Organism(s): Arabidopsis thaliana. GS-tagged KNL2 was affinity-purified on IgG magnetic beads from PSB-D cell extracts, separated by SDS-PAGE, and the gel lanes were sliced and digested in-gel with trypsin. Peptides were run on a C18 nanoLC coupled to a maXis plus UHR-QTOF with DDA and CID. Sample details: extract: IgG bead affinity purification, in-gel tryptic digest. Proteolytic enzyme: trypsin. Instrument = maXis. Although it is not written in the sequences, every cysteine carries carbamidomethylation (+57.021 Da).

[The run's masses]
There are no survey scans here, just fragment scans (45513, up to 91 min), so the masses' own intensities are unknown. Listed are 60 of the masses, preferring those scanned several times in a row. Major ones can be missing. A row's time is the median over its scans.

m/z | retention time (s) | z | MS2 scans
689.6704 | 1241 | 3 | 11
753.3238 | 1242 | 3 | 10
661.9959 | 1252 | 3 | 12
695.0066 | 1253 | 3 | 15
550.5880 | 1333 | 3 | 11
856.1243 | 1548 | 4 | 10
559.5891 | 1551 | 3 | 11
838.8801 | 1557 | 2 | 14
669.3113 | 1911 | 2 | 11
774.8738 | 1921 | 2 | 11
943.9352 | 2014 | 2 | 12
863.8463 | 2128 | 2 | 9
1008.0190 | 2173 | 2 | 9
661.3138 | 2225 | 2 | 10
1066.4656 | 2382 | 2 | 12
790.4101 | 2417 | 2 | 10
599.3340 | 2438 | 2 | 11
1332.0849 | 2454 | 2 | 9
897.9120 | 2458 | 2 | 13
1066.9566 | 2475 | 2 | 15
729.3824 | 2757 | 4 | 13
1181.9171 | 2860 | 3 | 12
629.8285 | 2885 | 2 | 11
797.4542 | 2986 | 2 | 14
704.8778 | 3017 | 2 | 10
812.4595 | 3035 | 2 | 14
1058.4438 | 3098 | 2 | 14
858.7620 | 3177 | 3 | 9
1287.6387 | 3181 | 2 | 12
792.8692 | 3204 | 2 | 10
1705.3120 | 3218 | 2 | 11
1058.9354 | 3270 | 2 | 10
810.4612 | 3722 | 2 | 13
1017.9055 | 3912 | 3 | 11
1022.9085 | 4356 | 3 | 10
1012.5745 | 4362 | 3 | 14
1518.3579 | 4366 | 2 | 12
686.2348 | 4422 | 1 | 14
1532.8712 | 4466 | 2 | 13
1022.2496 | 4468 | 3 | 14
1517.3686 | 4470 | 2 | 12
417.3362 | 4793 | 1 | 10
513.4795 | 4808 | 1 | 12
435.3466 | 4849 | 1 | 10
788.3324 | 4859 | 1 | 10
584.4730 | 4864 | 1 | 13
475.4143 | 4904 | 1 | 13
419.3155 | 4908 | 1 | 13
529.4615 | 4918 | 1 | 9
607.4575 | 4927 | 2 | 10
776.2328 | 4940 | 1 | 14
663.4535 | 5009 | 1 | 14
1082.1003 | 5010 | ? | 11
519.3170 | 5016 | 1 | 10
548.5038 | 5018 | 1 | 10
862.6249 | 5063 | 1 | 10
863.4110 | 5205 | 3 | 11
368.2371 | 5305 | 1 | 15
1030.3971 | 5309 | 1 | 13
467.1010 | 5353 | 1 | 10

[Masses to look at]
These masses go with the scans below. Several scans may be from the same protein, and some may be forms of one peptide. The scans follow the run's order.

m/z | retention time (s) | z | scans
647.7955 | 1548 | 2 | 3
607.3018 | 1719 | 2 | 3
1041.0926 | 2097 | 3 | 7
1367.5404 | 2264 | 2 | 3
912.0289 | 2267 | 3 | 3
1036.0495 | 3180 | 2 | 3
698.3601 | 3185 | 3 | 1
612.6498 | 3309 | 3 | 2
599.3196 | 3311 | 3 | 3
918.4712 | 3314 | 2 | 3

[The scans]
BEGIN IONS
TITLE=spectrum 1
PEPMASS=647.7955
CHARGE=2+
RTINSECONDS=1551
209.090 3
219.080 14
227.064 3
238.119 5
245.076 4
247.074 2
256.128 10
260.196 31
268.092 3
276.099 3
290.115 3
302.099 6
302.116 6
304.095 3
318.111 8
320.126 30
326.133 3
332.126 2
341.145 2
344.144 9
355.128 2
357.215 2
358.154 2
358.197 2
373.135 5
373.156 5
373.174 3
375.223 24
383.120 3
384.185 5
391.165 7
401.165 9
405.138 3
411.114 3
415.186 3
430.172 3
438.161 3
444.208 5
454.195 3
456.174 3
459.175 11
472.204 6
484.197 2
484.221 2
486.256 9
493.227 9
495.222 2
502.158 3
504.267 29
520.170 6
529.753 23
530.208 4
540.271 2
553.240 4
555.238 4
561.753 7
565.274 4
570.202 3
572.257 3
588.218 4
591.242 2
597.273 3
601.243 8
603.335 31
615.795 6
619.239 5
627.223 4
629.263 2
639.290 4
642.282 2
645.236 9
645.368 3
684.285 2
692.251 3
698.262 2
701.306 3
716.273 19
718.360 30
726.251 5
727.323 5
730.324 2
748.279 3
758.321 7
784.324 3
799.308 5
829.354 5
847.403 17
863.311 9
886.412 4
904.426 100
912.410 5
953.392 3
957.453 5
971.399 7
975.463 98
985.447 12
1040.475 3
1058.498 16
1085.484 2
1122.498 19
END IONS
Interpretation: TAM[Oxidation]AGEDVEDIK
Estimated confidence: 0.99
Ion assignments: 260.20 -> y2 | 375.22 -> y3 | 504.27 -> y4 | 603.34 -> y5 | 718.36 -> y6 | 847.40 -> y7 | 904.43 -> y8 | 975.46 -> y9 | 1122.50 -> y10 | 561.75 -> y10^2+ | 597.27 -> y11^2+ | 320.13 -> b3 | 391.17 -> b4 | 692.25 -> b7 | 357.22 -> y3-H2O | 358.20 -> y3-NH3 | 486.26 -> y4-H2O | 886.41 -> y8-H2O | 444.21 -> y8-NH3^2+ | 957.45 -> y9-H2O | 1058.50 -> y10-CH4SO | 529.75 -> y10-CH4SO^2+ | 553.24 -> y10-NH3^2+ | 565.27 -> y11-CH4SO^2+ | 256.13 -> b3-CH4SO | 302.12 -> b3-H2O | 373.16 -> b4-H2O | 384.19 -> b5-CH4SO | 430.17 -> b5-H2O | 727.32 -> b8-CH4SO | 971.40 -> b10-CH4SO | 615.80 -> prec-CH4SO^2+ | 219.08 -> internal AM[Oxidation] | 227.06 -> internal ED-H2O | 245.08 -> internal ED | 276.10 -> internal M[Oxidation]AG | 290.12 -> internal AM[Oxidation]A | 302.10 -> internal GED | 326.13 -> internal EDV-H2O | 344.14 -> internal EDV | 373.14 -> internal AGED | 401.17 -> internal GEDV | 459.18 -> internal DVED

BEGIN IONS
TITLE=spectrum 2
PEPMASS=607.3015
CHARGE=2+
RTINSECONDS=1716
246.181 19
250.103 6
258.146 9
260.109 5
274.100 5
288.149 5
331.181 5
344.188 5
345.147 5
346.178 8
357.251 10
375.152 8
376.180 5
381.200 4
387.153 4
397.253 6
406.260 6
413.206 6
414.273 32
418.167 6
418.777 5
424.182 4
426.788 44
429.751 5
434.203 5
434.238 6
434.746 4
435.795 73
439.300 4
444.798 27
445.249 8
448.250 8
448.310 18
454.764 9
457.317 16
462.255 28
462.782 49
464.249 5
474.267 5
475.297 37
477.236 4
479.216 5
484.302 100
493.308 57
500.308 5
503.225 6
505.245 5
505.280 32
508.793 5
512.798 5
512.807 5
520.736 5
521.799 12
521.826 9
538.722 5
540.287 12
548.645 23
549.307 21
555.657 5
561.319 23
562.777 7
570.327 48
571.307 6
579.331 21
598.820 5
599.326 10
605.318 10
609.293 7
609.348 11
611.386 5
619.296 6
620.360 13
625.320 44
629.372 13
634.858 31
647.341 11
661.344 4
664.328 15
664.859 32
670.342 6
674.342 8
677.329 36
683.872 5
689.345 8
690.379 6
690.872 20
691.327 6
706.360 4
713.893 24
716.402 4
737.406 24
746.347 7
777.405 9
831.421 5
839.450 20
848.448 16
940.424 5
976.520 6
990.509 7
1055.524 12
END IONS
Interpretation: SADTTIYSVEK
Estimated confidence: 0.70
Ion assignments: 462.26 -> y4 | 625.32 -> y5 | 839.45 -> y7 | 1055.52 -> y9 | 274.10 -> b3 | 375.15 -> b4 | 258.15 -> y2-H2O

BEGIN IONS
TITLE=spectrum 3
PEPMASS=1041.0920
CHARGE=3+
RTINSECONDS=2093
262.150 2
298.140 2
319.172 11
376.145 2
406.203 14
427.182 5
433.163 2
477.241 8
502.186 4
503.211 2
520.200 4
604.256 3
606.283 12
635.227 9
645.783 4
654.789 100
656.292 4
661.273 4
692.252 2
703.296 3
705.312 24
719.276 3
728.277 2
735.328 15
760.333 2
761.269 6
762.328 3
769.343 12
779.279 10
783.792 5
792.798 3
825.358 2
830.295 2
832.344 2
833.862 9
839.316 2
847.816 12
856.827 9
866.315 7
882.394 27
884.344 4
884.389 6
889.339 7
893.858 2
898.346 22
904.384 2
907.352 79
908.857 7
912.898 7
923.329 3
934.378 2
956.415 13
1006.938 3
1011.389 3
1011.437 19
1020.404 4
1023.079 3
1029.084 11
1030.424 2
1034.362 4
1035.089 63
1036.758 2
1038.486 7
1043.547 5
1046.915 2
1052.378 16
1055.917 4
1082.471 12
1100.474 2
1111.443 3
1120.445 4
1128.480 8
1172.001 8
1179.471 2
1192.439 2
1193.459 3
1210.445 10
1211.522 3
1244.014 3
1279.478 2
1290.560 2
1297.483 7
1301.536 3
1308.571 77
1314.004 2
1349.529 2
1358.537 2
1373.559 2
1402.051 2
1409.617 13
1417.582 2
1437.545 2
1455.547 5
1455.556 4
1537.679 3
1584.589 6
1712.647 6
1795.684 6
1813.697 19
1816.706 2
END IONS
Interpretation: GSGSSGSDGSSGEGTSGTEQTPEAEFEEASGSR
Estimated confidence: 0.99
Ion assignments: 262.15 -> y2 | 319.17 -> y3 | 406.20 -> y4 | 477.24 -> y5 | 606.28 -> y6 | 735.33 -> y7 | 882.39 -> y8 | 1011.44 -> y9 | 1082.47 -> y10 | 1211.52 -> y11 | 1308.57 -> y12 | 654.79 -> y12^2+ | 1409.62 -> y13 | 705.31 -> y13^2+ | 1537.68 -> y14 | 769.34 -> y14^2+ | 833.86 -> y15^2+ | 884.39 -> y16^2+ | 912.90 -> y17^2+ | 956.42 -> y18^2+ | 1006.94 -> y19^2+ | 1128.48 -> y22^2+ | 1172.00 -> y23^2+ | 1244.01 -> y25^2+ | 1301.54 -> y26^2+ | 1373.56 -> y28^2+ | 376.15 -> b5 | 433.16 -> b6 | 520.20 -> b7 | 635.23 -> b8 | 692.25 -> b9 | 779.28 -> b10 | 866.32 -> b11 | 923.33 -> b12 | 1052.38 -> b13 | 1210.45 -> b15 | 1297.48 -> b16 | 1455.55 -> b18 | 1584.59 -> b19 | 1712.65 -> b20 | 1813.70 -> b21 | 1290.56 -> y12-H2O | 645.78 -> y12-H2O^2+ | 760.33 -> y14-H2O^2+ | 825.36 -> y15-NH3^2+ | 904.38 -> y17-NH3^2+ | 502.19 -> b7-H2O | 761.27 -> b10-H2O | 1034.36 -> b13-H2O | 1192.44 -> b15-H2O | 1279.48 -> b16-H2O | 1437.55 -> b18-H2O | 1795.68 -> b21-H2O | 1035.09 -> prec-H2O^3+ | 298.14 -> internal PEA | 427.18 -> internal PEAE | 703.30 -> internal PEAEFE

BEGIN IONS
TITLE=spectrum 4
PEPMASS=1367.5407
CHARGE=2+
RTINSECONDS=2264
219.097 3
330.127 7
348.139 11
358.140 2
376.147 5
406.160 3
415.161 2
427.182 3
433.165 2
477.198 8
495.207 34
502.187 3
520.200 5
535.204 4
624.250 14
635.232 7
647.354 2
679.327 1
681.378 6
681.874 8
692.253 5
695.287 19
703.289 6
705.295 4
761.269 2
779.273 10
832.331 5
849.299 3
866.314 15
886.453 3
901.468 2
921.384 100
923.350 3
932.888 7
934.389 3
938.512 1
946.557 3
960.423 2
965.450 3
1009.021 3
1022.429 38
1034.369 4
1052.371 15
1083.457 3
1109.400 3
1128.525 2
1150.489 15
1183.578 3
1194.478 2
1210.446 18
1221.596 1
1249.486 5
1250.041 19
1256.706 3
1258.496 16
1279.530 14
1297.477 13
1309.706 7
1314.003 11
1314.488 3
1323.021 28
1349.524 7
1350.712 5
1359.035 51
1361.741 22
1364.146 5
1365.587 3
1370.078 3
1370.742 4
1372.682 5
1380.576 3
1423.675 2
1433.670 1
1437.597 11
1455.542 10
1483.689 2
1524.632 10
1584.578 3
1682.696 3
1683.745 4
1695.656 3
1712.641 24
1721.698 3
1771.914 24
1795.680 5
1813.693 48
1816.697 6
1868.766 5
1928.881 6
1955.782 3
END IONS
Relative to scan 3, this peptide measures about 387.19 Da lighter. Recurring here: that scan's b11, b13, b15, b16, b18, b19, b20 and b21. Moved by the same mass: that scan's y6 to 219.10 (y2 here), y7 to 348.14 (y3 here), y8 to 495.21 (y4 here), y9 to 624.25 (y5 here), y10 to 695.29 (y6 here).
Interpretation: GSGSSGSDGSSGEGTSGTEQTPEAEFEEA
Estimated confidence: 0.99
Ion assignments: 219.10 -> y2 | 348.14 -> y3 | 495.21 -> y4 | 624.25 -> y5 | 695.29 -> y6 | 921.38 -> y8 | 1022.43 -> y9 | 1150.49 -> y10 | 1279.53 -> y11 | 1380.58 -> y12 | 1437.60 -> y13 | 1524.63 -> y14 | 1682.70 -> y16 | 1868.77 -> y18 | 1955.78 -> y19 | 376.15 -> b5 | 433.17 -> b6 | 520.20 -> b7 | 635.23 -> b8 | 692.25 -> b9 | 779.27 -> b10 | 866.31 -> b11 | 1052.37 -> b13 | 1109.40 -> b14 | 1210.45 -> b15 | 1297.48 -> b16 | 1455.54 -> b18 | 1584.58 -> b19 | 1712.64 -> b20 | 1813.69 -> b21 | 330.13 -> y3-H2O | 477.20 -> y4-H2O | 358.14 -> b5-H2O | 415.16 -> b6-H2O | 502.19 -> b7-H2O | 761.27 -> b10-H2O | 1034.37 -> b13-H2O | 1795.68 -> b21-H2O | 1359.04 -> prec-NH3^2+ | 406.16 -> internal EFE | 427.18 -> internal PEAE | 535.20 -> internal EFEE | 703.29 -> internal PEAEFE

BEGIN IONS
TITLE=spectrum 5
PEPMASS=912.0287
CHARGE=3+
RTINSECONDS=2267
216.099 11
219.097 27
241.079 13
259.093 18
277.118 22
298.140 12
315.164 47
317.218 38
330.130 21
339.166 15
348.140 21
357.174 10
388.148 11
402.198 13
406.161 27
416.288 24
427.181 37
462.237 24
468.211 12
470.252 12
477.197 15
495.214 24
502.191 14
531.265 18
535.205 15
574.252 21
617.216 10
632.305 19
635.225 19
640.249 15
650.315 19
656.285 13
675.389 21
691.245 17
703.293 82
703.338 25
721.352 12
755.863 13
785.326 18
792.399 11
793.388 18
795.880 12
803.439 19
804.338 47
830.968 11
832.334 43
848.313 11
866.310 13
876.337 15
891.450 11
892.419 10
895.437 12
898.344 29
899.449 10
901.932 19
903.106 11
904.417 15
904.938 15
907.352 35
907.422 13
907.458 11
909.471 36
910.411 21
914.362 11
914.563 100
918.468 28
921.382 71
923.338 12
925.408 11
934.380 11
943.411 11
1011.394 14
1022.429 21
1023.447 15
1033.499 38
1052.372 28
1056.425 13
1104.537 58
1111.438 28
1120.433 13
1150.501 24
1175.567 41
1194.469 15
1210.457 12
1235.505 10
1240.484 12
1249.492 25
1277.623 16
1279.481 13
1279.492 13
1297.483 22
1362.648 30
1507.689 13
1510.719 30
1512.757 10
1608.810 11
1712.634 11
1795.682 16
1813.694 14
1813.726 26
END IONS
Same neutral mass as scan 4, in a different charge state and at about the same time. The peaks in common include scan 4's b20, b21, y2, y3, y4, y8, y9 and y10.
Interpretation: GSGSSGSDGSSGEGTSGTEQTPEAEFEEA
Estimated confidence: 0.90
Ion assignments: 219.10 -> y2 | 348.14 -> y3 | 495.21 -> y4 | 921.38 -> y8 | 1022.43 -> y9 | 1150.50 -> y10 | 635.23 -> b8 | 866.31 -> b11 | 923.34 -> b12 | 1052.37 -> b13 | 1210.46 -> b15 | 1297.48 -> b16 | 1712.63 -> b20 | 1813.69 -> b21 | 330.13 -> y3-H2O | 477.20 -> y4-H2O | 502.19 -> b7-H2O | 617.22 -> b8-H2O | 848.31 -> b11-H2O | 1279.48 -> b16-H2O | 1795.68 -> b21-H2O

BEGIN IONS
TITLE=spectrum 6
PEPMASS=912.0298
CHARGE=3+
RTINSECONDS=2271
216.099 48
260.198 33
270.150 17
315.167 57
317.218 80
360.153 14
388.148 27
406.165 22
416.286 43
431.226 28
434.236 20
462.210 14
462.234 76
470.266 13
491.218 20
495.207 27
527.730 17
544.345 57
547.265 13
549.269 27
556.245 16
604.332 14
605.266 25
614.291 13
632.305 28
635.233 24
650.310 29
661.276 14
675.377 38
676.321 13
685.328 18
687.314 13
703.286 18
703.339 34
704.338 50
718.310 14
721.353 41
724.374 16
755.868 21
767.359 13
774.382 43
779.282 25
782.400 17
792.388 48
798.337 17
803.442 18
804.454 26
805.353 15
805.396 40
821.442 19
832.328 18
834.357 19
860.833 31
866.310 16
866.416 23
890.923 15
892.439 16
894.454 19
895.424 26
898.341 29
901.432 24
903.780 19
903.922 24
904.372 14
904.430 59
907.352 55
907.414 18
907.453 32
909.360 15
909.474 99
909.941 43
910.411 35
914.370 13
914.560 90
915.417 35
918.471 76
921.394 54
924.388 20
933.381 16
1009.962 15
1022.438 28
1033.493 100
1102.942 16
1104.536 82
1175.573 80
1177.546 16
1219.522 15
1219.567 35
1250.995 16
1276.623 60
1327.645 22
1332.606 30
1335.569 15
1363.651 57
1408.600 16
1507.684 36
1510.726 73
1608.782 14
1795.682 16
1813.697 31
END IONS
The same neutral mass as scan 4, at another charge and at about the same time. Recurring here: scan 4's b8, b10, b11, b21, y4, y8 and y9.
Interpretation: GSGSSGSDGSSGEGTSGTEQTPEAEFEEA
Estimated confidence: 0.60
Ion assignments: 495.21 -> y4 | 921.39 -> y8 | 1022.44 -> y9 | 635.23 -> b8 | 779.28 -> b10 | 866.31 -> b11 | 1813.70 -> b21 | 1795.68 -> b21-H2O

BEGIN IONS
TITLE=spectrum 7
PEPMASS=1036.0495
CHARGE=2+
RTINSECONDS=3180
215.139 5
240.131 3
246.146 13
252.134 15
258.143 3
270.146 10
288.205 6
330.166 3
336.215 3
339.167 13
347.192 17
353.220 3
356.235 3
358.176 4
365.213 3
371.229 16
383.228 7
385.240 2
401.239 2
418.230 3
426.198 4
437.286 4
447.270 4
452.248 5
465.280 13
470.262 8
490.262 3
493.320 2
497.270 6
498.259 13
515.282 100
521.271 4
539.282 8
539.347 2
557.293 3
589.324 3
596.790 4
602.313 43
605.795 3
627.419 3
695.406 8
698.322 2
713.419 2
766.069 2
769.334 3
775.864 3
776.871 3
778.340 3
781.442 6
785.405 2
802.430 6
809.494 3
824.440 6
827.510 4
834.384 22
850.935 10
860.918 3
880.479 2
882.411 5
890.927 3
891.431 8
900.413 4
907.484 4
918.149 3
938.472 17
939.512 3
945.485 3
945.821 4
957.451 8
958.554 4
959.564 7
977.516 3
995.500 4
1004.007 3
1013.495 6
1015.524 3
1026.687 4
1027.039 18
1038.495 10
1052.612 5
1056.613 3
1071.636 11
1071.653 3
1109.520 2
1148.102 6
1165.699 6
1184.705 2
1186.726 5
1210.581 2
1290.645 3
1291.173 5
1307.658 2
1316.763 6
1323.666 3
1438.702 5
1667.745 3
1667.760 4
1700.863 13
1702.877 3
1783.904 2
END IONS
Interpretation: EKIPAEIASEIETAVSDLR
Estimated confidence: 0.90
Ion assignments: 288.21 -> y2 | 490.26 -> y4 | 589.32 -> y5 | 1290.65 -> y12 | 1700.86 -> y16 | 850.94 -> y16^2+ | 907.48 -> y17^2+ | 258.14 -> b2 | 371.23 -> b3 | 781.44 -> b7 | 939.51 -> b9 | 470.26 -> b9^2+ | 1783.90 -> b17 | 240.13 -> b2-H2O | 353.22 -> b3-H2O | 1027.04 -> prec-H2O^2+

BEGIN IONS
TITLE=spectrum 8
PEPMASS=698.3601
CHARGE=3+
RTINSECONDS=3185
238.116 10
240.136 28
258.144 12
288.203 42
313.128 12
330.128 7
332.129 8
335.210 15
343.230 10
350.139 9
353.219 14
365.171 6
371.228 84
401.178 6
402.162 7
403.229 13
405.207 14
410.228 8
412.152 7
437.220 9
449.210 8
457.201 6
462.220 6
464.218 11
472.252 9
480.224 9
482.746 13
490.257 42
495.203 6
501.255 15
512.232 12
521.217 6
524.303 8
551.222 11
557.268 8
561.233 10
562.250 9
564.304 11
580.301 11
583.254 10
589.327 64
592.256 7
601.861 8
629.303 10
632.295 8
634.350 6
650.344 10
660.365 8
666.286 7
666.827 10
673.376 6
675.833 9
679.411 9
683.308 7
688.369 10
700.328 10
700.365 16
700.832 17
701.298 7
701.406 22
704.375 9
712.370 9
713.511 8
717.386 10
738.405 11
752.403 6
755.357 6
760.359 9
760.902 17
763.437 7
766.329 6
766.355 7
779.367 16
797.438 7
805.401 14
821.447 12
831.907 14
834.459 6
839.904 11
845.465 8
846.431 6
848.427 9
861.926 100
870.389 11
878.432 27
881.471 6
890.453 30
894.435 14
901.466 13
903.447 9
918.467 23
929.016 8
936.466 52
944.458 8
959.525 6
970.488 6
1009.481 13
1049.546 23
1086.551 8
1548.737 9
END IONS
Relative to scan 7, the neutral mass is about 21.97 Da heavier. Shared peaks include that scan's b2, b3, y2, y4 and y5. Moved by the same mass, divided by the ion's charge: that scan's y16^2+ to 861.93, y17^2+ to 918.47.
Interpretation: EKIPAEIASEIETAVSDLR with a sodium ion in place of a proton (+21.982 Da); the site is not settled
Estimated confidence: 0.90
Ion assignments: 288.20 -> y2 | 403.23 -> y3 | 490.26 -> y4 | 589.33 -> y5 | 660.37 -> y6 | 890.45 -> y8 | 861.93 -> y16^2+ | 918.47 -> y17^2+ | 258.14 -> b2 | 371.23 -> b3 | 903.45 -> b17^2+ | 472.25 -> y4-H2O | 437.22 -> y8-NH3^2+ | 240.14 -> b2-H2O | 353.22 -> b3-H2O | 944.46 -> b9-NH3 | 894.44 -> b17-H2O^2+ | 343.23 -> a3

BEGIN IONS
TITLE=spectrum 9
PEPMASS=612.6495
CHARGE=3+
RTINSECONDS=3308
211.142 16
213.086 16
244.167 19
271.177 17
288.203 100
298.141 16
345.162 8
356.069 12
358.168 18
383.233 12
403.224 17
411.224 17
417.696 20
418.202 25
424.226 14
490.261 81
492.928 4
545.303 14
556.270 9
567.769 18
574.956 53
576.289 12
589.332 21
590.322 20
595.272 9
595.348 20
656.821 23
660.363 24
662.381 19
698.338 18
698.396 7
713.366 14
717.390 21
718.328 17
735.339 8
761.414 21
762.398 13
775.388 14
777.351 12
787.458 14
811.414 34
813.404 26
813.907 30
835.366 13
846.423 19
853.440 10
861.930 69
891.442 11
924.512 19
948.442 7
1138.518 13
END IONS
Against scan 8, this peptide measures about 257.13 Da lighter. Shared peaks include scan 8's y2, y3, y4, y5, y6 and y16^2+.
Interpretation: IPAEIASEIETAVSDLR + a sodium ion in place of a proton (+21.982 Da) (site open)
Estimated confidence: 0.90
Ion assignments: 288.20 -> y2 | 403.22 -> y3 | 490.26 -> y4 | 589.33 -> y5 | 660.36 -> y6 | 761.41 -> y7 | 656.82 -> y12^2+ | 713.37 -> y13^2+ | 813.40 -> y15^2+ | 861.93 -> y16^2+ | 574.96 -> y16^3+ | 211.14 -> b2 | 411.22 -> b4 | 595.35 -> b6 | 811.41 -> b8 | 924.51 -> b9 | 271.18 -> y2-NH3 | 298.14 -> internal PAE | 813.91 -> y15^2+ M+1

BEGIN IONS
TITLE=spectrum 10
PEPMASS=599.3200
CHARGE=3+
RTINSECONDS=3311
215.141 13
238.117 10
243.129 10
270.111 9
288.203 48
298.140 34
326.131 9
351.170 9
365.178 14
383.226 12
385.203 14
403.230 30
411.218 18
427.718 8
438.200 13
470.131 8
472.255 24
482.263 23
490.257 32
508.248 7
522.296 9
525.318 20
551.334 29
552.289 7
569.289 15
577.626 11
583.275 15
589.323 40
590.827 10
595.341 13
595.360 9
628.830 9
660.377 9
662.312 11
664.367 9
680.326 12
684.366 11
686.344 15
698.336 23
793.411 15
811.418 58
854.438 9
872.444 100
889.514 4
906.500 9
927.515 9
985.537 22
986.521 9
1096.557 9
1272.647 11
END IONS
Relative to scan 9, the neutral mass is about 39.99 Da lighter. Recurring here: scan 9's b4, b6, b8, y2, y3, y4, y5 and y6. Shifted by that mass, divided by the ion's charge: scan 9's y15^2+ to 793.41.
Interpretation: IPAEIASEIE[Dehydrated]TAVSDLR
Estimated confidence: 0.55
Lower-ranked matches: IPAEIASEIET[Dehydrated]AVSDLR (0.35)
The fragments leave the site open.
Ion assignments, taking the likeliest candidate: 288.20 -> y2 | 403.23 -> y3 | 490.26 -> y4 | 589.32 -> y5 | 660.38 -> y6 | 872.44 -> y8 | 985.54 -> y9 | 1272.65 -> y12 | 793.41 -> y15^2+ | 411.22 -> b4 | 595.34 -> b6 | 811.42 -> b8 | 472.26 -> y4-H2O | 854.44 -> y8-H2O | 427.72 -> y8-H2O^2+ | 1096.56 -> y10-H2O | 684.37 -> y13-H2O^2+ | 664.37 -> b7-H2O | 906.50 -> b9-H2O | 383.23 -> a4 | 298.14 -> internal PAE | 482.26 -> internal PAEIA | 569.29 -> internal PAEIAS

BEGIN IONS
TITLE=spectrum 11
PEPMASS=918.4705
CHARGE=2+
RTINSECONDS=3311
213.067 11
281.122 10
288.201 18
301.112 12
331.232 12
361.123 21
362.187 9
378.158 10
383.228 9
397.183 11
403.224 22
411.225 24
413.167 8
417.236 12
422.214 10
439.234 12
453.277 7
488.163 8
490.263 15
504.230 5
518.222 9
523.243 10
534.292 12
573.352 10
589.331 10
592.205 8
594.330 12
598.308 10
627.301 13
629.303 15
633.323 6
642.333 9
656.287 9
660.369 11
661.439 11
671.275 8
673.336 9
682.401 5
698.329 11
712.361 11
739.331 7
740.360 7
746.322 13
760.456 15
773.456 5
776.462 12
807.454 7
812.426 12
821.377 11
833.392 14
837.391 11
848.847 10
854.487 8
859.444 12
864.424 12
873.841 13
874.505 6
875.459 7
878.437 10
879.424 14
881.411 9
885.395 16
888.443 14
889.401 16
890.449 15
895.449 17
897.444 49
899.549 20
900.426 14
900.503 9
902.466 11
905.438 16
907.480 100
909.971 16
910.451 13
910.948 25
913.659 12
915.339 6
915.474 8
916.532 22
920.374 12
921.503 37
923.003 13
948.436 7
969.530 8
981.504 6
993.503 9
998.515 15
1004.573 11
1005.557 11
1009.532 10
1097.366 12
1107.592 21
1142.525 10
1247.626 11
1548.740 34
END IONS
Interpretation: IPAEIASEIETAVSDLR plus a sodium ion in place of a proton (+21.982 Da), site not determined
Estimated confidence: 0.40
Ion assignments: 288.20 -> y2 | 403.22 -> y3 | 490.26 -> y4 | 589.33 -> y5 | 660.37 -> y6 | 890.45 -> y8 | 411.23 -> b4 | 833.39 -> b8 | 1247.63 -> b12 | 1548.74 -> b15 | 383.23 -> a4 | 909.97 -> prec-NH3^2+

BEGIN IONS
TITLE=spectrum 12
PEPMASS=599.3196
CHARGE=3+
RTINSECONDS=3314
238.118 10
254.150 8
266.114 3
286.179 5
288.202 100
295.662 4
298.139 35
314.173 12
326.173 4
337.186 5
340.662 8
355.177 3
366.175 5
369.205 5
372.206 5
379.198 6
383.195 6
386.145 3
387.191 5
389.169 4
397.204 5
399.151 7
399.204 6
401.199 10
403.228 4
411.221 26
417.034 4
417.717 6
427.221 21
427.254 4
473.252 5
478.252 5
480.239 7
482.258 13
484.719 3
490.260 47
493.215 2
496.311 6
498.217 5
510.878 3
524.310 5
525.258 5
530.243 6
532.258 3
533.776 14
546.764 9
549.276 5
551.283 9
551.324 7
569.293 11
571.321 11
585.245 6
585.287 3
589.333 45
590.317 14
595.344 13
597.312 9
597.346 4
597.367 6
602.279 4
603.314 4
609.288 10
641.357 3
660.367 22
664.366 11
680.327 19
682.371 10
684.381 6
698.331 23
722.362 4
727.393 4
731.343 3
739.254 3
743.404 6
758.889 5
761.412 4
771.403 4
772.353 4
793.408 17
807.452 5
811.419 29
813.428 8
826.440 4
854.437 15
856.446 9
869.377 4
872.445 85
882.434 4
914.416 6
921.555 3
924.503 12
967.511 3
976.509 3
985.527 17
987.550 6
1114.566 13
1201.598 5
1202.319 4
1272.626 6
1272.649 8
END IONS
Compared with scan 9, the neutral mass is about 39.99 Da lighter. Recurring here: scan 9's b8, b9, y2, y3, y4, y5, y6 and y7. Moved by the same mass, divided by the ion's charge: that scan's y15^2+ to 793.41.
Interpretation: IPAEIASEIE[Dehydrated]TAVSDLR
Estimated confidence: 0.60
Lower-ranked matches: IPAEIASEIET[Dehydrated]AVSDLR (0.30)
The fragments leave the site open.
Ion assignments, taking the likeliest candidate: 288.20 -> y2 | 403.23 -> y3 | 490.26 -> y4 | 589.33 -> y5 | 660.37 -> y6 | 761.41 -> y7 | 872.45 -> y8 | 985.53 -> y9 | 1114.57 -> y10 | 1201.60 -> y11 | 1272.65 -> y12 | 793.41 -> y15^2+ | 411.22 -> b4 | 524.31 -> b5 | 595.34 -> b6 | 682.37 -> b7 | 811.42 -> b8 | 924.50 -> b9 | 571.32 -> y5-H2O | 743.40 -> y7-H2O | 372.21 -> y7-H2O^2+ | 854.44 -> y8-H2O | 967.51 -> y9-H2O | 549.28 -> y10-NH3^2+ | 664.37 -> b7-H2O | 496.31 -> a5 | 298.14 -> internal PAE | 383.20 -> internal E[Dehydrated]TAV | 397.20 -> internal IE[Dehydrated]TA | 401.20 -> internal EIAS | 482.26 -> internal PAEIA | 569.29 -> internal PAEIAS

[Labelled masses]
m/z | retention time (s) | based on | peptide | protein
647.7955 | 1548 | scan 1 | TAM[Oxidation]AGEDVEDIK | HSP70-9
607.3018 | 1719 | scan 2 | SADTTIYSVEK (uncertain) | HSP70-9, if the peptide is right
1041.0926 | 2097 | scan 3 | GSGSSGSDGSSGEGTSGTEQTPEAEFEEASGSR | HSP70-9
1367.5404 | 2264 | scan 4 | GSGSSGSDGSSGEGTSGTEQTPEAEFEEA | HSP70-9
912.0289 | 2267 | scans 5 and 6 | GSGSSGSDGSSGEGTSGTEQTPEAEFEEA | HSP70-9
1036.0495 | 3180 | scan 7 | EKIPAEIASEIETAVSDLR | HSP70-9
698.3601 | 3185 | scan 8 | EKIPAEIASEIETAVSDLR plus a sodium ion in place of a proton (+21.982 Da), site not determined | HSP70-9
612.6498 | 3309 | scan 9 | IPAEIASEIETAVSDLR with a sodium ion in place of a proton (+21.982 Da); the site is not settled | HSP70-9
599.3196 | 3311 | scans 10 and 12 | IPAEIASEIE[Dehydrated]TAVSDLR (site uncertain) | HSP70-9
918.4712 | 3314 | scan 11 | IPAEIASEIETAVSDLR and a sodium ion in place of a proton (+21.982 Da), position not fixed by the fragments (only a guess) | HSP70-9, if the peptide is right

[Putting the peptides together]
- Scans 1, 3, 4, 5, 7, 8, 9, 10 and 12: 5 peptides of Heat shock 70 kDa protein 9, mitochondrial (HSP70-9, Q8GUM2). These scans cover residues 599-629 and 649-681 of its 682 residues. Scans 2, 6 and 11 may belong here too.